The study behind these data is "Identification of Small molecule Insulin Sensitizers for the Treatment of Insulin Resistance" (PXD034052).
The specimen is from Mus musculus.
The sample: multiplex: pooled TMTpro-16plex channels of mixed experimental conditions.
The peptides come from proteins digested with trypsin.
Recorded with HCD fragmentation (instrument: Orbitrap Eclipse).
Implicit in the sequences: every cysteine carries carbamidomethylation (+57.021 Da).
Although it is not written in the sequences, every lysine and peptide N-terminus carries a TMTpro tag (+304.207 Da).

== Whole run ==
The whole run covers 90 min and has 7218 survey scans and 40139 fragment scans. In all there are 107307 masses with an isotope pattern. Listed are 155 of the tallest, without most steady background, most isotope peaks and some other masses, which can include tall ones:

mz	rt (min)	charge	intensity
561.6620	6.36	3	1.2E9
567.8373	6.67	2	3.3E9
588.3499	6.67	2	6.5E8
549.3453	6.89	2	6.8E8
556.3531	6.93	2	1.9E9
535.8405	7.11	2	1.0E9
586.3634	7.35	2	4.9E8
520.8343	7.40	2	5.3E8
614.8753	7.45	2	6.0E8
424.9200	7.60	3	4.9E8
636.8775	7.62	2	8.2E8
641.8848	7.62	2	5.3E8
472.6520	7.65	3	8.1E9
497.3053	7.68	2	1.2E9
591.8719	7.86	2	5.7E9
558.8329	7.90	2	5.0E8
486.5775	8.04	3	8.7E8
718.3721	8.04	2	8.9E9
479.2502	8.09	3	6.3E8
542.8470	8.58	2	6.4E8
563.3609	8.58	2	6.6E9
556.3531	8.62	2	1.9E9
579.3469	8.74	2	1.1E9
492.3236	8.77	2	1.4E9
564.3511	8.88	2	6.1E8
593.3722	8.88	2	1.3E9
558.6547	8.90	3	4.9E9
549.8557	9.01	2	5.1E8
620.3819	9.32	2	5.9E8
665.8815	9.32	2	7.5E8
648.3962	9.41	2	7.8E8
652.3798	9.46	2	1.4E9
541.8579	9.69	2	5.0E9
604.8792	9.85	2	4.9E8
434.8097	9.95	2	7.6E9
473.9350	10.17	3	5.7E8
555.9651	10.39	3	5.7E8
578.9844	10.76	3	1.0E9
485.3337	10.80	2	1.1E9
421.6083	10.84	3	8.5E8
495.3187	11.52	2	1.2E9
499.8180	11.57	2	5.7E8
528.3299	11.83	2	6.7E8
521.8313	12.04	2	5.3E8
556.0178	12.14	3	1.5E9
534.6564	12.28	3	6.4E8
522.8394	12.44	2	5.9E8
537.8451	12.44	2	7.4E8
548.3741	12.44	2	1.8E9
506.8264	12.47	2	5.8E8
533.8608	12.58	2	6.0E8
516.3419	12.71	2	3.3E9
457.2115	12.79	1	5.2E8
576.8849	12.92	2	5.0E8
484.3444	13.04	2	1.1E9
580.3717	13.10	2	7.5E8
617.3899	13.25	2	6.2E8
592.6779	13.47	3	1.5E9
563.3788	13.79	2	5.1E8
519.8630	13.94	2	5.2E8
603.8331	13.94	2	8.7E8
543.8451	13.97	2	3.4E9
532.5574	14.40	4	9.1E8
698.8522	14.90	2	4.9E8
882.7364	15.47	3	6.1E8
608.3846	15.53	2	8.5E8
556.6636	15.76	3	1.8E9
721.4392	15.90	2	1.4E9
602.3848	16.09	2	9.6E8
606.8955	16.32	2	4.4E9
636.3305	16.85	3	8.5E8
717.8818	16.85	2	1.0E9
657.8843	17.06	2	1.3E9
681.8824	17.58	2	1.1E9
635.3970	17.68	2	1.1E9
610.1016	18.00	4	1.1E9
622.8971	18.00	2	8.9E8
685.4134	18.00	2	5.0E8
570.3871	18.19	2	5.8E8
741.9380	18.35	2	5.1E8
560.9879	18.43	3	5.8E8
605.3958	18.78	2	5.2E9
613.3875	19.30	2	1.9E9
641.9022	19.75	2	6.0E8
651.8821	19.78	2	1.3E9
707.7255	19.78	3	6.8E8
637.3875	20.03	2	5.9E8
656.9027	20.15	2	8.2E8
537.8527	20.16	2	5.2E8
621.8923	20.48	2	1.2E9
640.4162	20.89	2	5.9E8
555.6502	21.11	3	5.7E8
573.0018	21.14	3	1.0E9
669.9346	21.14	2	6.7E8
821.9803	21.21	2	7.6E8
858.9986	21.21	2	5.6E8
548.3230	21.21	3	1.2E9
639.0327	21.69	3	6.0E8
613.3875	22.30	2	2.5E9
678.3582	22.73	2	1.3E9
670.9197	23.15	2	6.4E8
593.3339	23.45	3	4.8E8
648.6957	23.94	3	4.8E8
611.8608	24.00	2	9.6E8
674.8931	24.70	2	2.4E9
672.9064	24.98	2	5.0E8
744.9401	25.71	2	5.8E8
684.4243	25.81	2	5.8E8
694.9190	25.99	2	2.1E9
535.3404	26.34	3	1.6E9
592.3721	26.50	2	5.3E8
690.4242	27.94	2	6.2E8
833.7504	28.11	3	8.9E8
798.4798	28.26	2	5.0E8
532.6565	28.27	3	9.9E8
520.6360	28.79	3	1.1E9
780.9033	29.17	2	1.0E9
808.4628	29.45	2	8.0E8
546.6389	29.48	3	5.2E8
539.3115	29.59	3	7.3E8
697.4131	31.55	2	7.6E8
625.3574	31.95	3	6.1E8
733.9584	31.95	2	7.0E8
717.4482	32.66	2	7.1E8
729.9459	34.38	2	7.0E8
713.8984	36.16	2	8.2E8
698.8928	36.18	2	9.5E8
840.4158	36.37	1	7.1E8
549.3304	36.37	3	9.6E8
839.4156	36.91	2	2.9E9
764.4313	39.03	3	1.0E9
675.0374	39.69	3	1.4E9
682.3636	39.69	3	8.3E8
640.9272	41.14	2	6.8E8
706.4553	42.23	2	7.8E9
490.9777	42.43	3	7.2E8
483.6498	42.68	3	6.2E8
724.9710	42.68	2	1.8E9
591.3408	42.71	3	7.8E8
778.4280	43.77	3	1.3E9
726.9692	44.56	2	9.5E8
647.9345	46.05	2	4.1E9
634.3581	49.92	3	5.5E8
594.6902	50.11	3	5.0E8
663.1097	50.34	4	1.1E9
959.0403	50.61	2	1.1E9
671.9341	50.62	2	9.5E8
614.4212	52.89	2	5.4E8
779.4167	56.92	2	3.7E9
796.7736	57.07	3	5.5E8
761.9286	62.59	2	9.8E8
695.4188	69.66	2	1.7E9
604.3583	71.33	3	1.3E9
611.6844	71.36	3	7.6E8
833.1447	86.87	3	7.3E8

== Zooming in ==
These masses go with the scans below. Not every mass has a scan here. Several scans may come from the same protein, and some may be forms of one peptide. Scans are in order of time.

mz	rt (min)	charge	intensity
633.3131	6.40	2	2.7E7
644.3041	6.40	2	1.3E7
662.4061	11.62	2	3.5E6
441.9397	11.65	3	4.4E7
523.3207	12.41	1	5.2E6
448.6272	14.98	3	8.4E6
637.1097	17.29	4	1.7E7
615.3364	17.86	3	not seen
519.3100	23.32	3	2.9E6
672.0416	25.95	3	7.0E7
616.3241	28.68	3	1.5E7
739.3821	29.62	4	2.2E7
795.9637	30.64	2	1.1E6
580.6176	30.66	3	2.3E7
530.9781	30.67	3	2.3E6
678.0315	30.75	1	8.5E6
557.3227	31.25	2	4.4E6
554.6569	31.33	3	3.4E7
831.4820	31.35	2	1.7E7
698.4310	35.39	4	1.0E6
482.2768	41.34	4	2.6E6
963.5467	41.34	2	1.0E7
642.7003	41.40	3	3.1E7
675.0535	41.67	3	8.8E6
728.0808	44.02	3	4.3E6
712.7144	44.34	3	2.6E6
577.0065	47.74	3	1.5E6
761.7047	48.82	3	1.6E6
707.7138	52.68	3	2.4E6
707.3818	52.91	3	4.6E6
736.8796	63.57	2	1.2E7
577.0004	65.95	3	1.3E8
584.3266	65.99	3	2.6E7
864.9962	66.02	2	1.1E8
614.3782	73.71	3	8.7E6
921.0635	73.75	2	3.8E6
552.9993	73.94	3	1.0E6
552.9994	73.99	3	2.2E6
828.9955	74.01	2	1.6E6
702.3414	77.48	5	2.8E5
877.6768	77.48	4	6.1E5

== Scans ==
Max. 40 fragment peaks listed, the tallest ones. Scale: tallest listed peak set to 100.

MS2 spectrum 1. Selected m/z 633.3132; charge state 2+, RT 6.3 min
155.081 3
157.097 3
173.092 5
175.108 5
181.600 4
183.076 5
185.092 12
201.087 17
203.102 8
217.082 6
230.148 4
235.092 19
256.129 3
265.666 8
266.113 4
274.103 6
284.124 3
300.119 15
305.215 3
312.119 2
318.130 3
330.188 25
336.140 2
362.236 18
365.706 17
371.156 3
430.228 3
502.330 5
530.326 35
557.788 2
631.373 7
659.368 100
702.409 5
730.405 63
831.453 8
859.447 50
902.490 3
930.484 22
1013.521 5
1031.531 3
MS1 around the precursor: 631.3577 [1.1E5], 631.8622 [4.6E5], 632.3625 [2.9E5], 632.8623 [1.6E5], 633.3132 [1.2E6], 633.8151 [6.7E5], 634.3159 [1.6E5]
Explained peaks:
- 235.09: y2 +TD
- 336.14: y3 +T
- 362.24: b1 +G
- 530.33: b3 +PA
- 659.37: b4 +E
- 730.41: b5 +A
- 859.45: b6 +E
- 930.48: b7 +A
- 1031.53: b8 +T
- 217.08: y2-H2O
- 318.13: y3-H2O
- 1013.52: b8-H2O
- 502.33: a3
- 631.37: a4
- 702.41: a5
- 831.45: a6
- 902.49: a7
- 155.08: int(AT-H2O)
- 173.09: int(AT)
- 175.11: int(TT-CO)
- 183.08: int(AE-H2O)
- 185.09: int(TT-H2O)
- 201.09: int(AE)
- 203.10: int(TT)
- 305.22: intact tag
Peptide matches: {"GPAEAEATTD": 0.99}
Protein: Twinfilin-1 (Twf1, Q91YR1)

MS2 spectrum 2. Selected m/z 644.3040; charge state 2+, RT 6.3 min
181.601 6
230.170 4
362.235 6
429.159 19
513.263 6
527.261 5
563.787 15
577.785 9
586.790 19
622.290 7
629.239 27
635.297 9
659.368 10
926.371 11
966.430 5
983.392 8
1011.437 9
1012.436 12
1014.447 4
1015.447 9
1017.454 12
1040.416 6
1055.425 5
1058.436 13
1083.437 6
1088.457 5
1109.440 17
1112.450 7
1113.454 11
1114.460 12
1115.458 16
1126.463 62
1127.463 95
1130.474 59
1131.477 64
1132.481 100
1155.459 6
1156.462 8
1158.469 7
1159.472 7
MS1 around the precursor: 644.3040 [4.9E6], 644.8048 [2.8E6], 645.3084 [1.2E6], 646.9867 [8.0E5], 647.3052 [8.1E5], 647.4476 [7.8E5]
Explained peaks:
- 629.24: y6
- 926.37: y9 +PAE
- 362.24: b1 +G
- 659.37: b4 +PAE
- 635.30: p-H2O 2+
Peptide matches: {"GPAEAEATTD, carrying a sodium ion in place of a proton (+21.982 Da) at an undetermined site": 0.30}
Protein: Twinfilin-1 (Twf1, Q91YR1), if the peptide is right

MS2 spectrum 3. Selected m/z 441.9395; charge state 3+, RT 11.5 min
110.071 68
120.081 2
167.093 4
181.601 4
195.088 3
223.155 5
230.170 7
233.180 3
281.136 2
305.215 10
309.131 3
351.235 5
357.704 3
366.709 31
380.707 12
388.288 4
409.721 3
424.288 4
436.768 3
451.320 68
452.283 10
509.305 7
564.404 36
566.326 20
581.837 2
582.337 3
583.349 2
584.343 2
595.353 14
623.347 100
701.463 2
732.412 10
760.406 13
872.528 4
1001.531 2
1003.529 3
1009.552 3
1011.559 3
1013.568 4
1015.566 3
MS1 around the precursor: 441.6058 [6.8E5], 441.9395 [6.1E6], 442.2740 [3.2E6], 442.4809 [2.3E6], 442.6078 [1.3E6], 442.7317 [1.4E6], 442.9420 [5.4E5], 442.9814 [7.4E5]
Explained peaks:
- 451.32: y1 +K
- 564.40: y2 +I
- 701.46: y3 +H
- 351.24: y3 2+
- 872.53: y6 +GGG
- 436.77: y6 2+
- 452.28: b1 +F
- 509.31: b2 +G
- 566.33: b3 +G
- 623.35: b4 +G
- 760.41: b5 +H
- 380.71: b5 2+
- 424.29: a1
- 595.35: a4
- 732.41: a5
- 167.09: int(GH-CO)
- 195.09: int(GH)
- 309.13: int(GGGH)
- 110.07: immonium H
- 120.08: immonium F
- 305.22: intact tag
Peptide matches: {"FGGGHIK": 0.99}
Protein: Twinfilin-1 (Twf1, Q91YR1) (or a close relative)

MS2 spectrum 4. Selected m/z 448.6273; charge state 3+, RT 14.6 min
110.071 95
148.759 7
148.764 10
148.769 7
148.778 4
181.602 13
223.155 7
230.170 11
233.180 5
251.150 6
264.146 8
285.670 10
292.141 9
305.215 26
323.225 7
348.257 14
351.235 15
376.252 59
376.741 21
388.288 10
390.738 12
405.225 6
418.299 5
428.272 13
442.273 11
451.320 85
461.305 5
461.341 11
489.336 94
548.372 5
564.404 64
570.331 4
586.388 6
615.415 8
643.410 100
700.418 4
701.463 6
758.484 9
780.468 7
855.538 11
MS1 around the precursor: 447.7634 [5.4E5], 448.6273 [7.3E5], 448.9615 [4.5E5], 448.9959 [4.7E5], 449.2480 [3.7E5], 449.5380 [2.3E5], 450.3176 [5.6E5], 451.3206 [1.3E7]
Explained peaks:
- 451.32: y1 +K
- 564.40: y2 +L
- 701.46: y3 +H
- 351.24: y3 2+
- 758.48: y4 +G
- 855.54: y5 +P
- 428.27: y5 2+
- 376.25: b1 +A
- 489.34: b2 +L
- 586.39: b3 +P
- 643.41: b4 +G
- 780.47: b5 +H
- 390.74: b5 2+
- 348.26: a1
- 461.34: a2
- 615.42: a4
- 223.16: int(HL-CO)
- 251.15: int(HL)
- 292.14: int(PGH)
- 405.23: int(LPGH)
- 110.07: immonium H
- 305.22: intact tag
Peptide matches: {"ALPGHLK": 0.99}
Protein: Glutathione S-transferase P 1 (Gstp1, P19157) (or a close relative)

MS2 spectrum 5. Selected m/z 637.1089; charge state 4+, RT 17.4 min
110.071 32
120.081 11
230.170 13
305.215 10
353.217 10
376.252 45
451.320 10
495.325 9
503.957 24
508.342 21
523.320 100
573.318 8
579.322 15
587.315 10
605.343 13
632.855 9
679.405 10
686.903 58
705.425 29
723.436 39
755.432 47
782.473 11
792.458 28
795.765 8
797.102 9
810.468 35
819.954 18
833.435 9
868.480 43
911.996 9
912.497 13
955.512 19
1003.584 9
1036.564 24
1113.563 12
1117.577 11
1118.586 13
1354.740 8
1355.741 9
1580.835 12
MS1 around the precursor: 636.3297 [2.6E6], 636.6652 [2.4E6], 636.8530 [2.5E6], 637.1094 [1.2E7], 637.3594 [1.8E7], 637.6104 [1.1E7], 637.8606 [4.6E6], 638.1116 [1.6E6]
Explained peaks:
- 451.32: y1 +K
- 508.34: y2 +G
- 679.41: y4 +GN
- 1003.58: y7 +PIN
- 686.90: y10 2+ +VNR
- 755.43: y11 2+ +H
- 503.96: y11 3+
- 819.95: y12 2+ +E
- 868.48: y13 2+ +P
- 579.32: y13 3+
- 912.00: y14 2+ +S
- 955.51: y15 2+ +S
- 376.25: b1 +A
- 523.32: b2 +F
- 723.44: b4 +LS
- 810.47: b5 +S
- 1036.56: b7 +PE
- 587.32: b8 2+ +H
- 705.43: b4-H2O
- 792.46: b5-H2O
- 495.33: a2
- 782.47: a5
- 632.86: p-NH3 4+
- 110.07: immonium H
- 120.08: immonium F
- 305.22: intact tag
- 912.50: y14 2+ iso1
Peptide matches: {"AFLSSPEHVNRPINGNGK": 0.99}
Protein: Glutathione S-transferase P 1 (Gstp1, P19157) (or a close relative)

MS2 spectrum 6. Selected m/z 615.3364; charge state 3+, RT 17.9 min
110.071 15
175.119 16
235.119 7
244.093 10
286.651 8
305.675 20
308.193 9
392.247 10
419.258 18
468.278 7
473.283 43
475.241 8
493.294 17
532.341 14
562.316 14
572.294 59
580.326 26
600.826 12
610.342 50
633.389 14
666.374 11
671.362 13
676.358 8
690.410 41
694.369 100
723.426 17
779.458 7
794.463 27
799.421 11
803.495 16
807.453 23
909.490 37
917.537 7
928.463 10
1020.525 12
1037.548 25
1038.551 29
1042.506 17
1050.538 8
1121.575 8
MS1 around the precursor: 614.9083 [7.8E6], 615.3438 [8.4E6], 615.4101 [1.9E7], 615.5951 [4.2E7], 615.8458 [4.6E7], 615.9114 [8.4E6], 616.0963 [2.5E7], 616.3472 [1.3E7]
Explained peaks:
- 175.12: y1 +R
- 473.28: y4 +GQL
- 610.34: y5 +H
- 305.68: y5 2+
- 723.43: y6 +L
- 794.46: y7 +A
- 909.49: y8 +D
- 1037.55: y9 +Q
- 676.36: y12 2+ +SNI
- 392.25: b1 +S
- 493.29: b2 +T
- 580.33: b3 +S
- 694.37: b4 +N
- 807.45: b5 +I
- 1050.54: b7 +QD
- 1121.58: b8 +A
- 1020.53: y9-NH3
- 562.32: b3-H2O
- 666.37: a4
- 779.46: a5
- 244.09: int(QD)
- 110.07: immonium H
- 1038.55: y9 iso1
Peptide matches: {"STSNIQDALHGQLR": 0.99}
Protein: PDZ and LIM domain protein 3 (Pdlim3, O70209)

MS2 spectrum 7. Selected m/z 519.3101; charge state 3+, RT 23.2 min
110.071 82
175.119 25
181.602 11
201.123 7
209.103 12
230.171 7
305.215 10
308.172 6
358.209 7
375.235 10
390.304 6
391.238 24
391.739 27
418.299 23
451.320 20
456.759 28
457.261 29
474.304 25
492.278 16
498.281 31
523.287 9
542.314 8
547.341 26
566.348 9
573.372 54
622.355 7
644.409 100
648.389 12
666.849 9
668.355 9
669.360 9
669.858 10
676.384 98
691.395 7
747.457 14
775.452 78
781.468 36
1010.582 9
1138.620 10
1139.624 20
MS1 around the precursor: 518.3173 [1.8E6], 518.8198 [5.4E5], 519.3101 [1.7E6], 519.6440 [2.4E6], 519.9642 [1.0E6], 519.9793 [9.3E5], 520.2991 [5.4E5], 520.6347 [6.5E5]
Explained peaks:
- 175.12: y1 +R
- 375.24: y3 +TV
- 474.30: y4 +V
- 573.37: y5 +V
- 644.41: y6 +A
- 781.47: y7 +H
- 391.24: y7 2+
- 1138.62: y10 +EEV
- 418.30: b1 +I
- 547.34: b2 +E
- 676.38: b3 +E
- 775.45: b4 +V
- 456.76: b5 2+ +H
- 492.28: b6 2+ +A
- 358.21: y3-NH3
- 390.30: a1
- 648.39: a3
- 747.46: a4
- 201.12: int(VT)
- 209.10: int(HA)
- 308.17: int(VHA)
- 110.07: immonium H
- 305.22: intact tag
- 457.26: b5 2+ iso1
Peptide matches: {"IEEVHAVVTVR": 0.99}
Protein: AP-2 complex subunit sigma (Ap2s1, P62743)

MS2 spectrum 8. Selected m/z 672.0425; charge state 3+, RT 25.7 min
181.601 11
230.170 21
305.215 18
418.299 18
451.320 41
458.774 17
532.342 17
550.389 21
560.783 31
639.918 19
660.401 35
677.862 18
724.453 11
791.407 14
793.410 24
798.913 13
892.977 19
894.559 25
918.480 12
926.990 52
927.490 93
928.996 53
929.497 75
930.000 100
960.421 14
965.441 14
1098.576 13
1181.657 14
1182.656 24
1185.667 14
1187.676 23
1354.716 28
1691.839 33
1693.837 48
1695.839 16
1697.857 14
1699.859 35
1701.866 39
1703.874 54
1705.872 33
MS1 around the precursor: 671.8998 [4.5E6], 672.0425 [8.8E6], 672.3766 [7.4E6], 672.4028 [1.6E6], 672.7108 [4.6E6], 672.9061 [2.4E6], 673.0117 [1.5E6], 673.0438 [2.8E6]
Explained peaks:
- 451.32: y1 +K
- 550.39: y2 +V
- 724.45: y4 +SS
- 894.56: y6 +GI
- 1354.72: y10
- 677.86: y10 2+
- 798.91: y12 2+ +NQ
- 418.30: b1 +L
- 532.34: b2 +N
- 660.40: b3 +Q
- 305.22: intact tag
Peptide matches: {"LNQPPEDGISSVK, carrying a sodium ion in place of a proton (+21.982 Da) at an undetermined site": 0.90}
Protein: Mitotic checkpoint protein BUB3 (Bub3, Q9WVA3)

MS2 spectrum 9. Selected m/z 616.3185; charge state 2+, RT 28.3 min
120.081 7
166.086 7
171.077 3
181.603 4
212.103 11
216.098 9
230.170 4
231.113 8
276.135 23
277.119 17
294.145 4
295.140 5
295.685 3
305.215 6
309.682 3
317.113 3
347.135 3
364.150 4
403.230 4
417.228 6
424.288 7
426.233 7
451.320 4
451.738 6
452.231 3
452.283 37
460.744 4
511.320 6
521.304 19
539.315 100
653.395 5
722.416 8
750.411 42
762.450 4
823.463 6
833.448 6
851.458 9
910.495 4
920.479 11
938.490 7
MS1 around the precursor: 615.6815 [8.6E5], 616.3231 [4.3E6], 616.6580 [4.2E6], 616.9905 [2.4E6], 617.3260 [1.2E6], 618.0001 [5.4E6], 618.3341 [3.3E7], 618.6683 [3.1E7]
Explained peaks:
- 166.09: y1 +F
- 294.15: y2 +Q
- 452.28: b1 +F
- 539.32: b2 +S
- 750.41: b4 +PN
- 851.46: b5 +T
- 938.49: b6 +S
- 276.14: y2-H2O
- 277.12: y2-NH3
- 364.15: y3-NH3
- 521.30: b2-H2O
- 833.45: b5-H2O
- 920.48: b6-H2O
- 424.29: a1
- 511.32: a2
- 722.42: a4
- 823.46: a5
- 910.50: a6
- 212.10: int(PN)
- 216.10: int(NT)
- 120.08: immonium F
- 305.22: intact tag
Peptide matches: {"FSPNTSQF": 0.99}
Protein: Mitotic checkpoint protein BUB3 (Bub3, Q9WVA3)

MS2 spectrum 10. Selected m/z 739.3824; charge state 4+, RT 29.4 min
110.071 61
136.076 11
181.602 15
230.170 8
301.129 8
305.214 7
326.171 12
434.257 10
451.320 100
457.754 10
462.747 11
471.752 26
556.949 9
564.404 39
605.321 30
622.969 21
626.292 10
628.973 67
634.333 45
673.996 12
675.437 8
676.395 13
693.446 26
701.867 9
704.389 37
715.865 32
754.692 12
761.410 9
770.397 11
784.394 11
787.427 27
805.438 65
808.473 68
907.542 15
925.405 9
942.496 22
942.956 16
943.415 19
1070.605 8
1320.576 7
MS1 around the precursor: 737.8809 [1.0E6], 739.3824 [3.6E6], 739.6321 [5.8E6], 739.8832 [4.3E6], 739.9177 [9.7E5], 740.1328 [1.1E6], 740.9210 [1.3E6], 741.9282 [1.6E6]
Explained peaks:
- 451.32: y1 +K
- 564.40: y2 +I
- 693.45: y3 +E
- 808.47: y4 +D
- 907.54: y5 +V
- 1070.61: y6 +Y
- 434.26: b1 +E
- 605.32: b3 +NG
- 704.39: b4 +V
- 805.44: b5 +T
- 942.50: b6 +H
- 471.75: b6 2+
- 634.33: b9 2+ +PID
- 715.87: b10 2+ +Y
- 784.39: b11 2+ +H
- 556.95: b12 3+ +T
- 942.96: b14 2+ +TD
- 628.97: b14 3+
- 754.69: b17 3+ +YVD
- 675.44: y3-H2O
- 787.43: b5-H2O
- 462.75: b6-H2O 2+
- 676.40: a4
- 301.13: int(YH)
- 326.17: int(PID)
- 626.29: int(PIDYH)
- 110.07: immonium H
- 136.08: immonium Y
- 305.21: intact tag
Peptide matches: {"ENGVTHPIDYHTTDYVDEIK": 0.99}
Protein: Synaptic vesicle membrane protein VAT-1 homolog (Vat1, Q62465)

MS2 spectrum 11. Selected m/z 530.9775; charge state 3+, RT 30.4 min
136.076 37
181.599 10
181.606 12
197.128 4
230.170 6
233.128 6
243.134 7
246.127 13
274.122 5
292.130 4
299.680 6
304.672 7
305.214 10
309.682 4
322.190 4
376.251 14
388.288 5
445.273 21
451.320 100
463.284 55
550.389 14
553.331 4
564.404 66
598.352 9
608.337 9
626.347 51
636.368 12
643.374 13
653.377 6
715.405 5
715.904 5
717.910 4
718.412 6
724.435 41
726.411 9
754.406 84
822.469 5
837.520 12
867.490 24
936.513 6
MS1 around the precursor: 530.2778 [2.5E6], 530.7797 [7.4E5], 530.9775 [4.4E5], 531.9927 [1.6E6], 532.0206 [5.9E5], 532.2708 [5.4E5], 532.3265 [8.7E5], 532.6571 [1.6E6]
Explained peaks:
- 451.32: y1 +K
- 564.40: y2 +L
- 724.44: y3 +C
- 837.52: y4 +L
- 608.34: y7 2+ +SYQ
- 376.25: b1 +A
- 463.28: b2 +S
- 626.35: b3 +Y
- 754.41: b4 +Q
- 867.49: b5 +L
- 445.27: b2-H2O
- 598.35: a3
- 726.41: a4
- 246.13: int(LC-CO)
- 274.12: int(LC)
- 292.13: int(YQ)
- 136.08: immonium Y
- 305.21: intact tag
Peptide matches: {"ASYQLCLK": 0.99}
Protein: PDZ and LIM domain protein 3 (Pdlim3, O70209)

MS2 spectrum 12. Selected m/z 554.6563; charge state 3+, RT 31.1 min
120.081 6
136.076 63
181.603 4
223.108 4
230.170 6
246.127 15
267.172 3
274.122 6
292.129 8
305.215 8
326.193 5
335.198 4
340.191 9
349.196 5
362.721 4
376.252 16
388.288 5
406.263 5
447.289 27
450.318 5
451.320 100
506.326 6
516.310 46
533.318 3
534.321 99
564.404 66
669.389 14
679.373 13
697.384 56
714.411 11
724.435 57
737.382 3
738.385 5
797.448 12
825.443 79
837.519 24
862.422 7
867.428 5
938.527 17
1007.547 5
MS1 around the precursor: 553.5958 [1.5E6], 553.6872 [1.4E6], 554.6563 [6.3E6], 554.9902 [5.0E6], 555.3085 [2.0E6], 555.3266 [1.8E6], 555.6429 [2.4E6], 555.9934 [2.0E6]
Compared with scan 11, the neutral mass is about 71.04 Da heavier. Shared peaks include that scan's b1, y1, y2, y3 and y4. Shifted by that mass: scan 11's b2 to 534.32 (b3 here), b3 to 697.38 (b4 here), b4 to 825.44 (b5 here), b5 to 938.53 (b6 here).
Explained peaks:
- 451.32: y1 +K
- 564.40: y2 +L
- 724.44: y3 +C
- 362.72: y3 2+
- 837.52: y4 +L
- 376.25: b1 +A
- 447.29: b2 +A
- 534.32: b3 +S
- 697.38: b4 +Y
- 825.44: b5 +Q
- 938.53: b6 +L
- 516.31: b3-H2O
- 679.37: b4-H2O
- 506.33: a3
- 669.39: a4
- 797.45: a5
- 246.13: int(LC-CO)
- 274.12: int(LC)
- 292.13: int(YQ)
- 136.08: immonium Y
- 305.22: intact tag
Peptide matches: {"AASYQLCLK": 0.99}
Protein: PDZ and LIM domain protein 3 (Pdlim3, O70209)

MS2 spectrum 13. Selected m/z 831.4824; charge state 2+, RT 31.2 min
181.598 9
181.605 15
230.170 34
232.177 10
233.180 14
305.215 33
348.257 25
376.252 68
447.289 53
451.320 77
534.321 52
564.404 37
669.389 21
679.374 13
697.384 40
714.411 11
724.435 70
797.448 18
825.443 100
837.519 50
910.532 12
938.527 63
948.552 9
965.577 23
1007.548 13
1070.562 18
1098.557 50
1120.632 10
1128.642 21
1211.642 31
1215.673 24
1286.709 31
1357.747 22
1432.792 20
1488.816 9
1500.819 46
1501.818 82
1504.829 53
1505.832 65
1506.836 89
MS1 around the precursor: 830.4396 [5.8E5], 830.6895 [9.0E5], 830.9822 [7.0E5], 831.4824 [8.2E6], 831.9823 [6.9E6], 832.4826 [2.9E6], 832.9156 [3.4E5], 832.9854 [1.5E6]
Same neutral mass as scan 12, at another charge and at about the same time. The peaks in common include that scan's b3, b4, b5, b6, y1, y2, y3 and y4.
Explained peaks:
- 451.32: y1 +K
- 564.40: y2 +L
- 724.44: y3 +C
- 837.52: y4 +L
- 965.58: y5 +Q
- 1128.64: y6 +Y
- 1215.67: y7 +S
- 1286.71: y8 +A
- 376.25: b1 +A
- 447.29: b2 +A
- 534.32: b3 +S
- 697.38: b4 +Y
- 825.44: b5 +Q
- 938.53: b6 +L
- 1098.56: b7 +C
- 1211.64: b8 +L
- 948.55: y5-NH3
- 679.37: b4-H2O
- 348.26: a1
- 669.39: a4
- 797.45: a5
- 910.53: a6
- 1070.56: a7
- 305.22: intact tag
Peptide matches: {"AASYQLCLK": 0.99}
Protein: PDZ and LIM domain protein 3 (Pdlim3, O70209)

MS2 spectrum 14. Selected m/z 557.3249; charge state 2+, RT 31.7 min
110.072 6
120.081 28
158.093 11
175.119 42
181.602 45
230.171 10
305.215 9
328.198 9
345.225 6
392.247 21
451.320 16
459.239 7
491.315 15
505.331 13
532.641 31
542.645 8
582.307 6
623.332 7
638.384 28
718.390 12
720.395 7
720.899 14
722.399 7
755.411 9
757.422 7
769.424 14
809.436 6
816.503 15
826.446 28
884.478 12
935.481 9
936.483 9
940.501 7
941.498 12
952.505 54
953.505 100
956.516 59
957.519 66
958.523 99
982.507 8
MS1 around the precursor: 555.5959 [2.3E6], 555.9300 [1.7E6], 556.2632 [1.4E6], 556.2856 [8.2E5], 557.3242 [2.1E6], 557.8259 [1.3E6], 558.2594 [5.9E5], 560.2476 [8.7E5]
Explained peaks:
- 175.12: y1 +R
- 345.23: y3 +GL
- 623.33: y5 +FM
- 722.40: y6 +V
- 392.25: b1 +S
- 491.32: b2 +V
- 638.38: b3 +F
- 769.42: b4 +M
- 826.45: b5 +G
- 158.09: y1-NH3
- 328.20: y3-NH3
- 459.24: y4-NH3
- 120.08: immonium F
- 305.22: intact tag
Peptide matches: {"SVFMGLR": 0.99}
Protein: MHC class II regulatory factor RFX1 (Rfx1, P48377) (or a close relative)

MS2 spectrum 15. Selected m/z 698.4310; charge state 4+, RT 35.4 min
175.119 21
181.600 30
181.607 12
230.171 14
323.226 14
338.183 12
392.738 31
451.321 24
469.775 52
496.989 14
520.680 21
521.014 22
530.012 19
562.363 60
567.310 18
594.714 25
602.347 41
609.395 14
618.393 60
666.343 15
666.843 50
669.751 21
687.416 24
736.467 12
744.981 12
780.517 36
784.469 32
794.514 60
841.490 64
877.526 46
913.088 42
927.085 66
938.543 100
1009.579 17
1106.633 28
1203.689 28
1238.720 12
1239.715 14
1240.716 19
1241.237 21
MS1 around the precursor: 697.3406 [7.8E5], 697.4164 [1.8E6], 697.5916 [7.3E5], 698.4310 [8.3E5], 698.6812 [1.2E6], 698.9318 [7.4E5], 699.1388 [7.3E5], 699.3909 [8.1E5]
Explained peaks:
- 175.12: y1 +R
- 687.42: y6
- 784.47: y7 +P
- 392.74: y7 2+
- 841.49: y8 +G
- 938.54: y9 +P
- 469.78: y9 2+
- 1009.58: y10 +A
- 1106.63: y11 +P
- 1203.69: y12 +P
- 602.35: y12 2+
- 744.98: b8 2+
- 496.99: b8 3+
- 794.51: b9 2+ +V
- 530.01: b9 3+
- 562.36: b10 3+ +P
- 594.71: b11 3+ +P
- 927.09: b12 2+ +A
- 618.39: b12 3+
- 669.75: b14 3+ +PG
- 736.47: b8-NH3 2+
Peptide matches: {"VKLQSRPAVPPAPGPGQLTLR": 0.90}
Protein: Synaptic vesicle membrane protein VAT-1 homolog (Vat1, Q62465)

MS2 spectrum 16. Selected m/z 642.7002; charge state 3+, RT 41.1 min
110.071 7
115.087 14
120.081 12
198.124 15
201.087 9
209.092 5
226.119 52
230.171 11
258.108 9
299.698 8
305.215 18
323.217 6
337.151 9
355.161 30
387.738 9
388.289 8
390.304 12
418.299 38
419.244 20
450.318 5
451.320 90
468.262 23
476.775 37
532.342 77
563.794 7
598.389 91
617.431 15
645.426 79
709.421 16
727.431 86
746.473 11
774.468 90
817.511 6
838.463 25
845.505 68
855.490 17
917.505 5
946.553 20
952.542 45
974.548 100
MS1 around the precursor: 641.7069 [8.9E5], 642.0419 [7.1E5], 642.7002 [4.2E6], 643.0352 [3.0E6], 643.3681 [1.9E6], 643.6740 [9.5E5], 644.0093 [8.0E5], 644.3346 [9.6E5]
Explained peaks:
- 451.32: y1 +K
- 598.39: y2 +F
- 299.70: y2 2+
- 727.43: y3 +E
- 855.49: y4 +Q
- 952.54: y5 +P
- 476.78: y5 2+
- 418.30: b1 +I
- 532.34: b2 +N
- 645.43: b3 +L
- 774.47: b4 +E
- 845.51: b5 +A
- 974.55: b6 +E
- 709.42: y3-H2O
- 838.46: y4-NH3
- 419.24: y4-H2O 2+
- 468.26: y5-NH3 2+
- 390.30: a1
- 617.43: a3
- 746.47: a4
- 817.51: a5
- 946.55: a6
- 198.12: int(PQ-CO)
- 201.09: int(EA)
- 226.12: int(PQ)
- 258.11: int(QE)
- 337.15: int(EPQ-H2O)
- 355.16: int(EPQ)
- 120.08: immonium F
- 305.22: intact tag
Peptide matches: {"INLEAEPQEFK": 0.99}
Protein: PDZ and LIM domain protein 3 (Pdlim3, O70209)

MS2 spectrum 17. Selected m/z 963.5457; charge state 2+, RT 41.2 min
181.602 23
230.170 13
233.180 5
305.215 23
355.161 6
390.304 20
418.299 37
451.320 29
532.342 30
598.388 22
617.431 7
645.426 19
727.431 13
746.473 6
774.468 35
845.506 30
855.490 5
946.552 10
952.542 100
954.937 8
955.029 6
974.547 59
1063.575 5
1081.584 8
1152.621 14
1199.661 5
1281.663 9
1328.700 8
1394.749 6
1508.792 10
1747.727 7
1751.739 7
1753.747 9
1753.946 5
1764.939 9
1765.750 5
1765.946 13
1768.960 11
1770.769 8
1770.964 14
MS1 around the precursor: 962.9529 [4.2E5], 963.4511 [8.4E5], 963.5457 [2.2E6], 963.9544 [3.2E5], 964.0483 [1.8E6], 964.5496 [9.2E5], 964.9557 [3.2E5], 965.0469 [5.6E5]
The same neutral mass as scan 16, in a different charge state and at about the same time. Recurring here: scan 16's b4, b5, b6, y1, y2, y3, y4 and y5.
Explained peaks:
- 451.32: y1 +K
- 598.39: y2 +F
- 727.43: y3 +E
- 855.49: y4 +Q
- 952.54: y5 +P
- 1081.58: y6 +E
- 1152.62: y7 +A
- 1281.66: y8 +E
- 1394.75: y9 +L
- 1508.79: y10 +N
- 418.30: b1 +I
- 532.34: b2 +N
- 645.43: b3 +L
- 774.47: b4 +E
- 845.51: b5 +A
- 974.55: b6 +E
- 1199.66: b8 +PQ
- 1328.70: b9 +E
- 1063.58: y6-H2O
- 390.30: a1
- 617.43: a3
- 746.47: a4
- 946.55: a6
- 955.03: p-NH3 2+
- 355.16: int(EPQ)
- 305.22: intact tag
Peptide matches: {"INLEAEPQEFK": 0.99}
Protein: PDZ and LIM domain protein 3 (Pdlim3, O70209)

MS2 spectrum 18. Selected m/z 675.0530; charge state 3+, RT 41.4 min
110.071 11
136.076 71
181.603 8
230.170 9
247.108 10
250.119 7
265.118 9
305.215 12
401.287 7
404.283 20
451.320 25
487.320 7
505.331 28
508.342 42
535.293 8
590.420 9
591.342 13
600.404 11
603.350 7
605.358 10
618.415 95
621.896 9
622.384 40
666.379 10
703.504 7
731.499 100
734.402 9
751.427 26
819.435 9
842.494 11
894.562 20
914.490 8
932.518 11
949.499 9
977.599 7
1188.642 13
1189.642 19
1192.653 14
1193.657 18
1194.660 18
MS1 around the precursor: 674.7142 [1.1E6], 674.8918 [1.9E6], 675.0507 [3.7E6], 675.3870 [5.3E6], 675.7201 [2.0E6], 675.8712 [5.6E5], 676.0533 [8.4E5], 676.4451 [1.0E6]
Explained peaks:
- 451.32: y1 +K
- 508.34: y2 +G
- 622.38: y3 +N
- 751.43: y4 +E
- 914.49: y5 +Y
- 404.28: b1 +V
- 505.33: b2 +T
- 618.42: b3 +L
- 731.50: b4 +I
- 894.56: b5 +Y
- 605.36: y3-NH3
- 734.40: y4-NH3
- 487.32: b2-H2O
- 600.40: b3-H2O
- 977.60: b6-H2O
- 590.42: a3
- 703.50: a4
- 247.11: int(YT-H2O)
- 265.12: int(YT)
- 136.08: immonium Y
- 305.22: intact tag
Peptide matches: {"VTLIYTNYENGK": 0.99}
Protein: Glutathione S-transferase P 1 (Gstp1, P19157)

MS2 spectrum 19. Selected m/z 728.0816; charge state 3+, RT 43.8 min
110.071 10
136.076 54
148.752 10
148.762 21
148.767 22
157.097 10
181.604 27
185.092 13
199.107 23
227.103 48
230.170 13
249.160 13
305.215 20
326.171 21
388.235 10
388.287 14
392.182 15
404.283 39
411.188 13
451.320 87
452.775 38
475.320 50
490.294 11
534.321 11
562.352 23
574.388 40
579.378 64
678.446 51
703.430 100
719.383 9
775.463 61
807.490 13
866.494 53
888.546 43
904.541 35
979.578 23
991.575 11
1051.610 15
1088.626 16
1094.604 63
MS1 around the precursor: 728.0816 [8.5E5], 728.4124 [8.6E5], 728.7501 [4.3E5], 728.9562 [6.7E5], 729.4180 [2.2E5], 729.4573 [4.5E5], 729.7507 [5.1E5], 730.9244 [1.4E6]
Explained peaks:
- 451.32: y1 +K
- 579.38: y2 +Q
- 678.45: y3 +V
- 807.49: y4 +E
- 904.54: y5 +P
- 452.78: y5 2+
- 991.58: y6 +S
- 1088.63: y7 +P
- 404.28: b1 +V
- 475.32: b2 +A
- 574.39: b3 +V
- 703.43: b4 +E
- 866.49: b5 +Y
- 979.58: b6 +L
- 1094.60: b7 +D
- 562.35: y2-NH3
- 157.10: int(PS-CO)
- 185.09: int(PS)
- 199.11: int(PE-CO)
- 227.10: int(PE)
- 326.17: int(LDP)
- 392.18: int(VEY)
- 411.19: int(PSPE)
- 136.08: immonium Y
- 305.22: intact tag
Peptide matches: {"VAVEYLDPSPEVQK": 0.99}
Protein: Mitotic checkpoint protein BUB3 (Bub3, Q9WVA3)

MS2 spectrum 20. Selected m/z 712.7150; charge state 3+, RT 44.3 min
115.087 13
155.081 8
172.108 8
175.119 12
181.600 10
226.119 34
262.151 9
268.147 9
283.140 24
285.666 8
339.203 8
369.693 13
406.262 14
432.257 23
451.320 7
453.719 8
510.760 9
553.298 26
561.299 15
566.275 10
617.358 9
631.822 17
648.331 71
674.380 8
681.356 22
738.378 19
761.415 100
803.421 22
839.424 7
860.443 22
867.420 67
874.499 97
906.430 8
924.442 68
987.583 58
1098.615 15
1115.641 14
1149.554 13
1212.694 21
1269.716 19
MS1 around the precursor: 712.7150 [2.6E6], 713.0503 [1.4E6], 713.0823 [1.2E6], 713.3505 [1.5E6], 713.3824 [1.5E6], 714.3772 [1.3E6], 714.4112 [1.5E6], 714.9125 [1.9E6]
Explained peaks:
- 175.12: y1 +R
- 262.15: y2 +S
- 432.26: y4 +AV
- 561.30: y5 +E
- 648.33: y6 +S
- 761.42: y7 +L
- 874.50: y8 +L
- 987.58: y9 +L
- 1115.64: y10 +Q
- 1212.69: y11 +P
- 1269.72: y12 +G
- 406.26: b1 +T
- 553.30: b2 +M[+15.9949]
- 681.36: b3 +Q
- 738.38: b4 +G
- 867.42: b5 +E
- 924.44: b6 +G
- 1149.55: b8 +PQ
- 172.11: y3-H2O 2+
- 1098.62: y10-NH3
- 617.36: b3-CH4SO
- 674.38: b4-CH4SO
- 803.42: b5-CH4SO
- 860.44: b6-CH4SO
- 906.43: b6-H2O
- 839.42: a5
- 155.08: int(GP)
- 226.12: int(PQ)
- 283.14: int(GPQ)
- 339.20: int(PQL)
Peptide matches: {"TM[+15.9949]QGEGPQLLLSEAVSR": 0.99}
Protein: Large proline-rich protein BAG6 (Bag6, Q9Z1R2)

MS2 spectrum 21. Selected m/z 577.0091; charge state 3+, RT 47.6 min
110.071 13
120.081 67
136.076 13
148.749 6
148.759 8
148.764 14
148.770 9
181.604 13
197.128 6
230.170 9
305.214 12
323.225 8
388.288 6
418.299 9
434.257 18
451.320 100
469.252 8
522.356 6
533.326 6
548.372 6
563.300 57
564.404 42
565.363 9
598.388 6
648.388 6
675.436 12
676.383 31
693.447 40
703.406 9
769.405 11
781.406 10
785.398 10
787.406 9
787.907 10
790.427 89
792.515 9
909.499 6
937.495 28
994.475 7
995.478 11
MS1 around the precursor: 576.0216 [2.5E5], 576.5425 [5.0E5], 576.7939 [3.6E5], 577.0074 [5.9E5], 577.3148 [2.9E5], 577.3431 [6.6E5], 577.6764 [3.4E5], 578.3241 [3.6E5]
Explained peaks:
- 451.32: y1 +K
- 564.40: y2 +I
- 693.45: y3 +E
- 792.52: y4 +V
- 434.26: b1 +E
- 563.30: b2 +E
- 676.38: b3 +I
- 790.43: b4 +N
- 937.50: b5 +F
- 675.44: y3-H2O
- 909.50: a5
- 120.08: immonium F
- 305.21: intact tag
Peptide matches: {"EEINFVEIK": 0.99}
Protein: Papillary Renal Cell carcinoma (Translocation-associated) (Prcc, Q9EQC8)

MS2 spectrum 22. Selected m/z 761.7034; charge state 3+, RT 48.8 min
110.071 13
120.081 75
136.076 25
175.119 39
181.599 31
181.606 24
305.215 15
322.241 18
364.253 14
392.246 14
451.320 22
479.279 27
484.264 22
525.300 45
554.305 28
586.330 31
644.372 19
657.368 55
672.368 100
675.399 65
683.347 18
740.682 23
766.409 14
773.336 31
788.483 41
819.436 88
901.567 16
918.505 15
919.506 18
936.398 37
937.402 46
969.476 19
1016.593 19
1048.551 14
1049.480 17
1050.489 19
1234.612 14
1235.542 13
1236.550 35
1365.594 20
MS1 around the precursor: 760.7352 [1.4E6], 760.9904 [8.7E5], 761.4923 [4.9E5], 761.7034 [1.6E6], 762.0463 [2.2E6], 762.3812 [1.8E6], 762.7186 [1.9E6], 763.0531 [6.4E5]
Explained peaks:
- 175.12: y1 +R
- 484.26: y4 +THA
- 773.34: y6 +CE
- 936.40: y7 +Y
- 1049.48: y8 +L
- 1235.54: y10 +GE
- 525.30: b2 +GY
- 672.37: b3 +F
- 819.44: b4 +F
- 918.51: b5 +V
- 644.37: a3
- 110.07: immonium H
- 120.08: immonium F
- 136.08: immonium Y
- 305.22: intact tag
- 919.51: b5 iso1
- 937.40: y7 iso1
- 1050.49: y8 iso1
- 1236.55: y10 iso1
Peptide matches: {"GYFFVEGELYCETHAR picked at isotope +1": 0.99}
Protein: PDZ and LIM domain protein 3 (Pdlim3, O70209)

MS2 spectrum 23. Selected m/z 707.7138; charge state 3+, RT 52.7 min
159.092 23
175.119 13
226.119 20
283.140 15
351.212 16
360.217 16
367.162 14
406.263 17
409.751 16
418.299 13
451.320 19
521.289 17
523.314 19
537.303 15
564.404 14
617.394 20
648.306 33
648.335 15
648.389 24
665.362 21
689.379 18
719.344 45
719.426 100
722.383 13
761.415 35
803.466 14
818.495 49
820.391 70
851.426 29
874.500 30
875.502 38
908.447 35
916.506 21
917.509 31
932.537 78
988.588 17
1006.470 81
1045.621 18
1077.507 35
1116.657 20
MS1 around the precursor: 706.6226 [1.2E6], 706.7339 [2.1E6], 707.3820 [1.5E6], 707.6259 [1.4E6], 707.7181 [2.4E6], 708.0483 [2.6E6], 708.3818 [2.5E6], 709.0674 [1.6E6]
Relative to scan 20, this peptide measures about 15.00 Da lighter. Recurring here: scan 20's b1, y1, y6, y7 and y8.
Explained peaks:
- 175.12: y1 +R
- 648.34: y6
- 761.42: y7 +L
- 874.50: y8 +L
- 406.26: b1 +T
- 537.30: b2 +M
- 665.36: b3 +Q
- 722.38: b4 +G
- 851.43: b5 +E
- 908.45: b6 +G
Peptide matches: {"TMQGEGPQ[+0.9840]LLLSEAVSR": 0.50, "TMQGEGPQLLLSEAVSR picked at isotope +1": 0.40}
The 1 Da shift has two readings: isotope or deamidation.
Protein: Large proline-rich protein BAG6 (Bag6, Q9Z1R2)

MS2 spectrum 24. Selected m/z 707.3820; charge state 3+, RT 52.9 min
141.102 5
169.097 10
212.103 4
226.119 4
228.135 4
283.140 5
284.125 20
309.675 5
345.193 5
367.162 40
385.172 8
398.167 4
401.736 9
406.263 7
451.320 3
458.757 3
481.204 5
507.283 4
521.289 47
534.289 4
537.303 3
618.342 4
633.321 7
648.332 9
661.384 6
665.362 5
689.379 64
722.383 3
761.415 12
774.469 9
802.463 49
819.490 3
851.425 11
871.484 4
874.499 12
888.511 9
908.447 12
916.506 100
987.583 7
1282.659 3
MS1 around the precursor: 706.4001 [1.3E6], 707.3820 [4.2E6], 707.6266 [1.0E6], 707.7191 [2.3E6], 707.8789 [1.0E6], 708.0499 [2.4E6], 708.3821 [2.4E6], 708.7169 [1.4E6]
Relative to scan 20, this peptide measures about 16.00 Da lighter. Shared peaks include that scan's b1, y6, y7, y8 and y9. Moved by the same mass: that scan's b2 to 537.30, b3 to 665.36, b4 to 722.38, b5 to 851.43, b6 to 908.45.
Explained peaks:
- 648.33: y6
- 761.42: y7 +L
- 874.50: y8 +L
- 987.58: y9 +L
- 406.26: b1 +T
- 537.30: b2 +M
- 665.36: b3 +Q
- 722.38: b4 +G
- 851.43: b5 +E
- 908.45: b6 +G
Peptide matches: {"TMQGEGPQLLLSEAVSR": 0.99}
Protein: Large proline-rich protein BAG6 (Bag6, Q9Z1R2)

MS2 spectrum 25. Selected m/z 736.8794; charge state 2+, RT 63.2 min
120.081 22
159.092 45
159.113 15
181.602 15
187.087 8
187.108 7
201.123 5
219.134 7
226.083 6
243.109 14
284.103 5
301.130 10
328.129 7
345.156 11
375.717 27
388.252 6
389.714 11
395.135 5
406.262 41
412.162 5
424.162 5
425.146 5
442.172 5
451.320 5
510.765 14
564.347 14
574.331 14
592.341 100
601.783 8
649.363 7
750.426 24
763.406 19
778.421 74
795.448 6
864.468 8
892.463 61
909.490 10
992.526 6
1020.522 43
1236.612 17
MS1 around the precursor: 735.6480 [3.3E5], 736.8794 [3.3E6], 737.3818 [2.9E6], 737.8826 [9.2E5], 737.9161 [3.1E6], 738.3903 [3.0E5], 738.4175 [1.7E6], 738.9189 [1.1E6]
Explained peaks:
- 219.13: y2 +VT
- 406.26: b1 +T
- 592.34: b2 +W
- 778.42: b3 +W
- 892.46: b4 +N
- 1020.52: b5 +Q
- 201.12: y2-H2O
- 574.33: b2-H2O
- 1236.61: b7-H2O
- 564.35: a2
- 750.43: a3
- 864.47: a4
- 992.53: a5
- 159.11: int(SV-CO)
- 187.11: int(SV)
- 243.11: int(NQ)
- 301.13: int(WN)
- 120.08: immonium F
- 159.09: immonium W
Peptide matches: {"TWWNQFSVT": 0.99}
Protein: Synaptic vesicle membrane protein VAT-1 homolog (Vat1, Q62465)

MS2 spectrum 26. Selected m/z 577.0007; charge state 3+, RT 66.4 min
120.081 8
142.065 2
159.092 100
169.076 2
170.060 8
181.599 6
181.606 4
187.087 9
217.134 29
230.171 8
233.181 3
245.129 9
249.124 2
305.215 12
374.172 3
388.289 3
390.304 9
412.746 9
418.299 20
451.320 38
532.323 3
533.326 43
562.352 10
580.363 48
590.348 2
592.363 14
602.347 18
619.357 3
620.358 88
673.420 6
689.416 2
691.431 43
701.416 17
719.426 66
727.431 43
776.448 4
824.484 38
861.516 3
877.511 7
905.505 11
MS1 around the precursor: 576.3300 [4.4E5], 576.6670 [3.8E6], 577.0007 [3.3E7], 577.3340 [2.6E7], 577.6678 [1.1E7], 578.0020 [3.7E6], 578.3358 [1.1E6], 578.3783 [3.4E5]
Explained peaks:
- 451.32: y1 +K
- 580.36: y2 +E
- 727.43: y3 +F
- 824.48: y4 +P
- 412.75: y4 2+
- 418.30: b1 +I
- 533.33: b2 +D
- 620.36: b3 +S
- 719.43: b4 +V
- 905.51: b5 +W
- 562.35: y2-H2O
- 602.35: b3-H2O
- 701.42: b4-H2O
- 390.30: a1
- 592.36: a3
- 691.43: a4
- 877.51: a5
- 217.13: int(PF-CO)
- 245.13: int(PF)
- 374.17: int(PFE)
- 120.08: immonium F
- 159.09: immonium W
- 305.22: intact tag
Peptide matches: {"IDSVWPFEK": 0.99}
Protein: Synaptic vesicle membrane protein VAT-1 homolog (Vat1, Q62465)

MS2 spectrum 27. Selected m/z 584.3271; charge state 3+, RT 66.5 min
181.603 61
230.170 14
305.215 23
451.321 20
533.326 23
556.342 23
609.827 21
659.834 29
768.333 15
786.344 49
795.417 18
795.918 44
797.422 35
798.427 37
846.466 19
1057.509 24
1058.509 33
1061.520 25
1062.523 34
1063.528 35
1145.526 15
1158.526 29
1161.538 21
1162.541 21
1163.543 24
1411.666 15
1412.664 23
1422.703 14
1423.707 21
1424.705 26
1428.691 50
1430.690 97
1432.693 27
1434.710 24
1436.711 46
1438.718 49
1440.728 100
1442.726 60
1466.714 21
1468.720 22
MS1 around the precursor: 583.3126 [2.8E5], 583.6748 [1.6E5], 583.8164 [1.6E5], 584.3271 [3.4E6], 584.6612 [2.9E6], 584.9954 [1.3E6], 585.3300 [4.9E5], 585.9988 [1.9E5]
Explained peaks: no assignments
Peptide matches: none found

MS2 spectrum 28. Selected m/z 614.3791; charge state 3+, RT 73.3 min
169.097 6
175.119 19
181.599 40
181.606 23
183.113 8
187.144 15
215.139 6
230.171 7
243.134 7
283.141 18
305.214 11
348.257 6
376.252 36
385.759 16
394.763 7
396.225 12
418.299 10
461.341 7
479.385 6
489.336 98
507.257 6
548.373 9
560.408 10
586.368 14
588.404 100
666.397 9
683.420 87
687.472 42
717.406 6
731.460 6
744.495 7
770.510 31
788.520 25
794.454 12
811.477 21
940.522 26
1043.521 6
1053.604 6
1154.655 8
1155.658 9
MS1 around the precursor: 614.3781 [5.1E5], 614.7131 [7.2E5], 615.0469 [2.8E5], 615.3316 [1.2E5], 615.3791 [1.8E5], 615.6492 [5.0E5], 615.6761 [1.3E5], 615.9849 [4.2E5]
Explained peaks:
- 175.12: y1 +R
- 586.37: y5
- 683.42: y6 +P
- 811.48: y7 +Q
- 940.52: y8 +E
- 1053.60: y9 +L
- 1154.66: y10 +T
- 376.25: b1 +A
- 489.34: b2 +L
- 588.40: b3 +V
- 687.47: b4 +V
- 788.52: b5 +T
- 666.40: y6-NH3
- 794.45: y7-NH3
- 770.51: b5-H2O
- 348.26: a1
- 461.34: a2
- 560.41: a3
- 169.10: int(PA)
- 187.14: int(TL-CO)
- 215.14: int(TL)
- 243.13: int(LE)
- 283.14: int(PAN)
- 396.23: int(PANL)
- 305.21: intact tag
- 1155.66: y10 iso1
Peptide matches: {"ALVVTLEQPANLLR": 0.99}
Protein: Eukaryotic translation initiation factor 4 gamma 1 (Eif4g1, Q6NZJ6)

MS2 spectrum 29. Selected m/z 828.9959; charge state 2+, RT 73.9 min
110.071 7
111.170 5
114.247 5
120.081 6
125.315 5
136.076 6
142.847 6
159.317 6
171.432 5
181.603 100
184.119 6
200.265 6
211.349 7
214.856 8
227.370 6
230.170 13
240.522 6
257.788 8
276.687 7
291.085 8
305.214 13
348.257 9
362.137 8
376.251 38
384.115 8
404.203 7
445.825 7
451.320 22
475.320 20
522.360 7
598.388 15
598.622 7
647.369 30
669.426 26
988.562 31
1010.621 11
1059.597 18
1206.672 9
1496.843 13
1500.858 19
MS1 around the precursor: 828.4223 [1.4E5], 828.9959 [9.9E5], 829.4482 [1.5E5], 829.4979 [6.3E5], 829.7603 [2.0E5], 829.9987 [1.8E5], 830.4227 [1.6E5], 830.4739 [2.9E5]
Explained peaks:
- 451.32: y1 +K
- 598.39: y2 +F
- 669.43: y3 +A
- 1010.62: y6 +LLD
- 376.25: b1 +A
- 475.32: b2 +V
- 647.37: b4 +GD
- 988.56: b7 +LLD
- 1059.60: b8 +A
- 1206.67: b9 +F
- 348.26: a1
- 120.08: immonium F
- 305.21: intact tag
Peptide matches: {"AVGDLLDAFK": 0.99}
Protein: Eukaryotic translation initiation factor 4 gamma 1 (Eif4g1, Q6NZJ6)

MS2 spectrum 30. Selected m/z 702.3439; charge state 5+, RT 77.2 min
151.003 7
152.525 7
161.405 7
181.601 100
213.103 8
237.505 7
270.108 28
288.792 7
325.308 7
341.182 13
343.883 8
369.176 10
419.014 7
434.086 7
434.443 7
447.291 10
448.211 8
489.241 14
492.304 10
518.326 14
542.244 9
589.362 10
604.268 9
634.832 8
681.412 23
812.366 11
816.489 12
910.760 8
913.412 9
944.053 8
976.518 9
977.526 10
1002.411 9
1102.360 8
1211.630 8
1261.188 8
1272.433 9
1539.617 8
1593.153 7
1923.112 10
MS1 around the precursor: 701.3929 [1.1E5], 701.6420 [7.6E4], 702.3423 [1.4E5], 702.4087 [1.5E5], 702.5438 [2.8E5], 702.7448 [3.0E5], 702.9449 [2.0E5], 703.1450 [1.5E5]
Explained peaks:
- 489.24: y4
- 604.27: y5 +D
- 812.37: y7 +HA
- 913.41: y8 +T
- 447.29: b2 +AA
- 518.33: b3 +A
- 589.36: b4 +A
- 816.49: b6 +NL
- 976.52: b7 +C
- 270.11: int(PGD)
- 369.18: int(PGDV)
- 977.53: b7 iso1
Peptide matches: {"AAAANLCPGDVILAIDGFGTESM[+15.9949]THADAQDR": 0.90}
Protein: PDZ and LIM domain protein 3 (Pdlim3, O70209)

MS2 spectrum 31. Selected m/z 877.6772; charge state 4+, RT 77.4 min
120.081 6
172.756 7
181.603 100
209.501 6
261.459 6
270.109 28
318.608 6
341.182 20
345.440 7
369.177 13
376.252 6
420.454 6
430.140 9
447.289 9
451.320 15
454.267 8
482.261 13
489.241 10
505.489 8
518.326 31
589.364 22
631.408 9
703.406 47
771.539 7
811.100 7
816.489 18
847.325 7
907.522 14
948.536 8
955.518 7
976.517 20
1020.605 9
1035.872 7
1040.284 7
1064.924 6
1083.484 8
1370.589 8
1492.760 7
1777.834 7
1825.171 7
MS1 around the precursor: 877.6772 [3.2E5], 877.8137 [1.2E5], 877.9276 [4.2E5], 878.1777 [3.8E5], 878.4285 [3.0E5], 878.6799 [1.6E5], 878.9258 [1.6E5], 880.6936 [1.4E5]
Same neutral mass as scan 30, in a different charge state and at about the same time. Shared peaks include scan 30's b2, b3, b4, b6, b7 and y4.
Explained peaks:
- 489.24: y4
- 376.25: b1 +A
- 447.29: b2 +A
- 518.33: b3 +A
- 589.36: b4 +A
- 703.41: b5 +N
- 816.49: b6 +L
- 976.52: b7 +C
- 1083.48: y10-CH4SO
- 1370.59: y13-CH4SO
- 270.11: int(PGD)
- 369.18: int(PGDV)
- 430.14: int(CPGD)
- 482.26: int(PGDVI)
- 120.08: immonium F
Peptide matches: {"AAAANLCPGDVILAIDGFGTESM[+15.9949]THADAQDR": 0.90}
Protein: PDZ and LIM domain protein 3 (Pdlim3, O70209)

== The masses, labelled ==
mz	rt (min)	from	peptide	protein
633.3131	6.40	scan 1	GPAEAEATTD	Twf1
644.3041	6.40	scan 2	GPAEAEATTD + a sodium ion in place of a proton (+21.982 Da) (site open) (only a guess)	Twf1, if the peptide is right
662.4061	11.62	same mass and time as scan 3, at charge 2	FGGGHIK	Twf1 (or a close relative)
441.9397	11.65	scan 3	FGGGHIK	Twf1 (or a close relative)
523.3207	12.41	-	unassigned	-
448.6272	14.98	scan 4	ALPGHLK	Gstp1 (or a close relative)
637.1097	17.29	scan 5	AFLSSPEHVNRPINGNGK	Gstp1 (or a close relative)
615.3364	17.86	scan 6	STSNIQDALHGQLR	Pdlim3
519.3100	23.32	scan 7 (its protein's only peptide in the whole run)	IEEVHAVVTVR	Ap2s1 (rests on one peptide)
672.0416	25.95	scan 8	LNQPPEDGISSVK with a sodium ion in place of a proton (+21.982 Da) (unlocalised)	Bub3
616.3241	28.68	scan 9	FSPNTSQF	Bub3
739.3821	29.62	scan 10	ENGVTHPIDYHTTDYVDEIK	Vat1
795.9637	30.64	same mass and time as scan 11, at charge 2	ASYQLCLK	Pdlim3
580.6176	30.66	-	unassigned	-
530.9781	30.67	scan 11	ASYQLCLK	Pdlim3
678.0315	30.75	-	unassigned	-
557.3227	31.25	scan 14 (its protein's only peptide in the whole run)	SVFMGLR	Rfx1 (or a close relative) (rests on one peptide)
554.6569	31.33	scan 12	AASYQLCLK	Pdlim3
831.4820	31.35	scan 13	AASYQLCLK	Pdlim3
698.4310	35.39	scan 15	VKLQSRPAVPPAPGPGQLTLR	Vat1
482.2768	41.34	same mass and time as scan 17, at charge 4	INLEAEPQEFK	Pdlim3
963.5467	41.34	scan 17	INLEAEPQEFK	Pdlim3
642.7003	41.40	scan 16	INLEAEPQEFK	Pdlim3
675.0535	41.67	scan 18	VTLIYTNYENGK	Gstp1
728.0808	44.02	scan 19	VAVEYLDPSPEVQK	Bub3
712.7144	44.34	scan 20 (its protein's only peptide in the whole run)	TM[+15.9949]QGEGPQLLLSEAVSR	Bag6 (rests on one peptide)
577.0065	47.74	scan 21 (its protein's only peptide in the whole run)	EEINFVEIK	Prcc (rests on one peptide)
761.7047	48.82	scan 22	GYFFVEGELYCETHAR picked at isotope +1	Pdlim3
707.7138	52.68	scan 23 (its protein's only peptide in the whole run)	TMQGEGPQ[+0.9840]LLLSEAVSR (uncertain)	Bag6 (rests on one peptide)
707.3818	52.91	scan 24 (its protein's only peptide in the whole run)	TMQGEGPQLLLSEAVSR	Bag6 (rests on one peptide)
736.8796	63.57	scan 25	TWWNQFSVT	Vat1
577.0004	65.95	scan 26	IDSVWPFEK	Vat1
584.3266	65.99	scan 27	unassigned	-
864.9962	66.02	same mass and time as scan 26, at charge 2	IDSVWPFEK	Vat1
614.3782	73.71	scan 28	ALVVTLEQPANLLR	Eif4g1
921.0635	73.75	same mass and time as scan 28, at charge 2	ALVVTLEQPANLLR	Eif4g1
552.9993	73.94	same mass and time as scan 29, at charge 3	AVGDLLDAFK	Eif4g1
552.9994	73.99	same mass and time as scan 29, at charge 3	AVGDLLDAFK	Eif4g1
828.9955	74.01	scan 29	AVGDLLDAFK	Eif4g1
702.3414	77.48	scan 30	AAAANLCPGDVILAIDGFGTESM[+15.9949]THADAQDR	Pdlim3
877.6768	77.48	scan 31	AAAANLCPGDVILAIDGFGTESM[+15.9949]THADAQDR	Pdlim3

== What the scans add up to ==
- Scans 1 and 3: 2 peptides of Twinfilin-1 (Twf1, Q91YR1). These scans cover residues 112-118 and 341-350 of its 350 residues. 1 of the peptides could also come from a close relative. Scan 2 may belong here too.
- Scans 4, 5 and 18: 3 peptides of Glutathione S-transferase P 1 (Gstp1, P19157). These scans cover residues 105-116, 122-128 and 192-209 of its 210 residues. 2 of the peptides could also come from a close relative.
- Scans 6, 11, 12, 13, 16, 17, 22, 30 and 31: 6 peptides of PDZ and LIM domain protein 3 (Pdlim3, O70209). These scans cover residues 38-68, 71-79, 103-113, 151-164 and 283-298 of its 316 residues.
- Scans 8, 9 and 19: 3 peptides of Mitotic checkpoint protein BUB3 (Bub3, Q9WVA3). These scans cover residues 9-29 and 203-216 of its 326 residues.
- Scans 10, 15, 25 and 26: 4 peptides of Synaptic vesicle membrane protein VAT-1 homolog (Vat1, Q62465). These scans cover residues 75-95, 244-263, 317-325 and 371-379 of its 406 residues.
- Scans 28 and 29: 2 peptides of Eukaryotic translation initiation factor 4 gamma 1 (Eif4g1, Q6NZJ6). These scans cover residues 530-539 and 1530-1543 of its 1600 residues.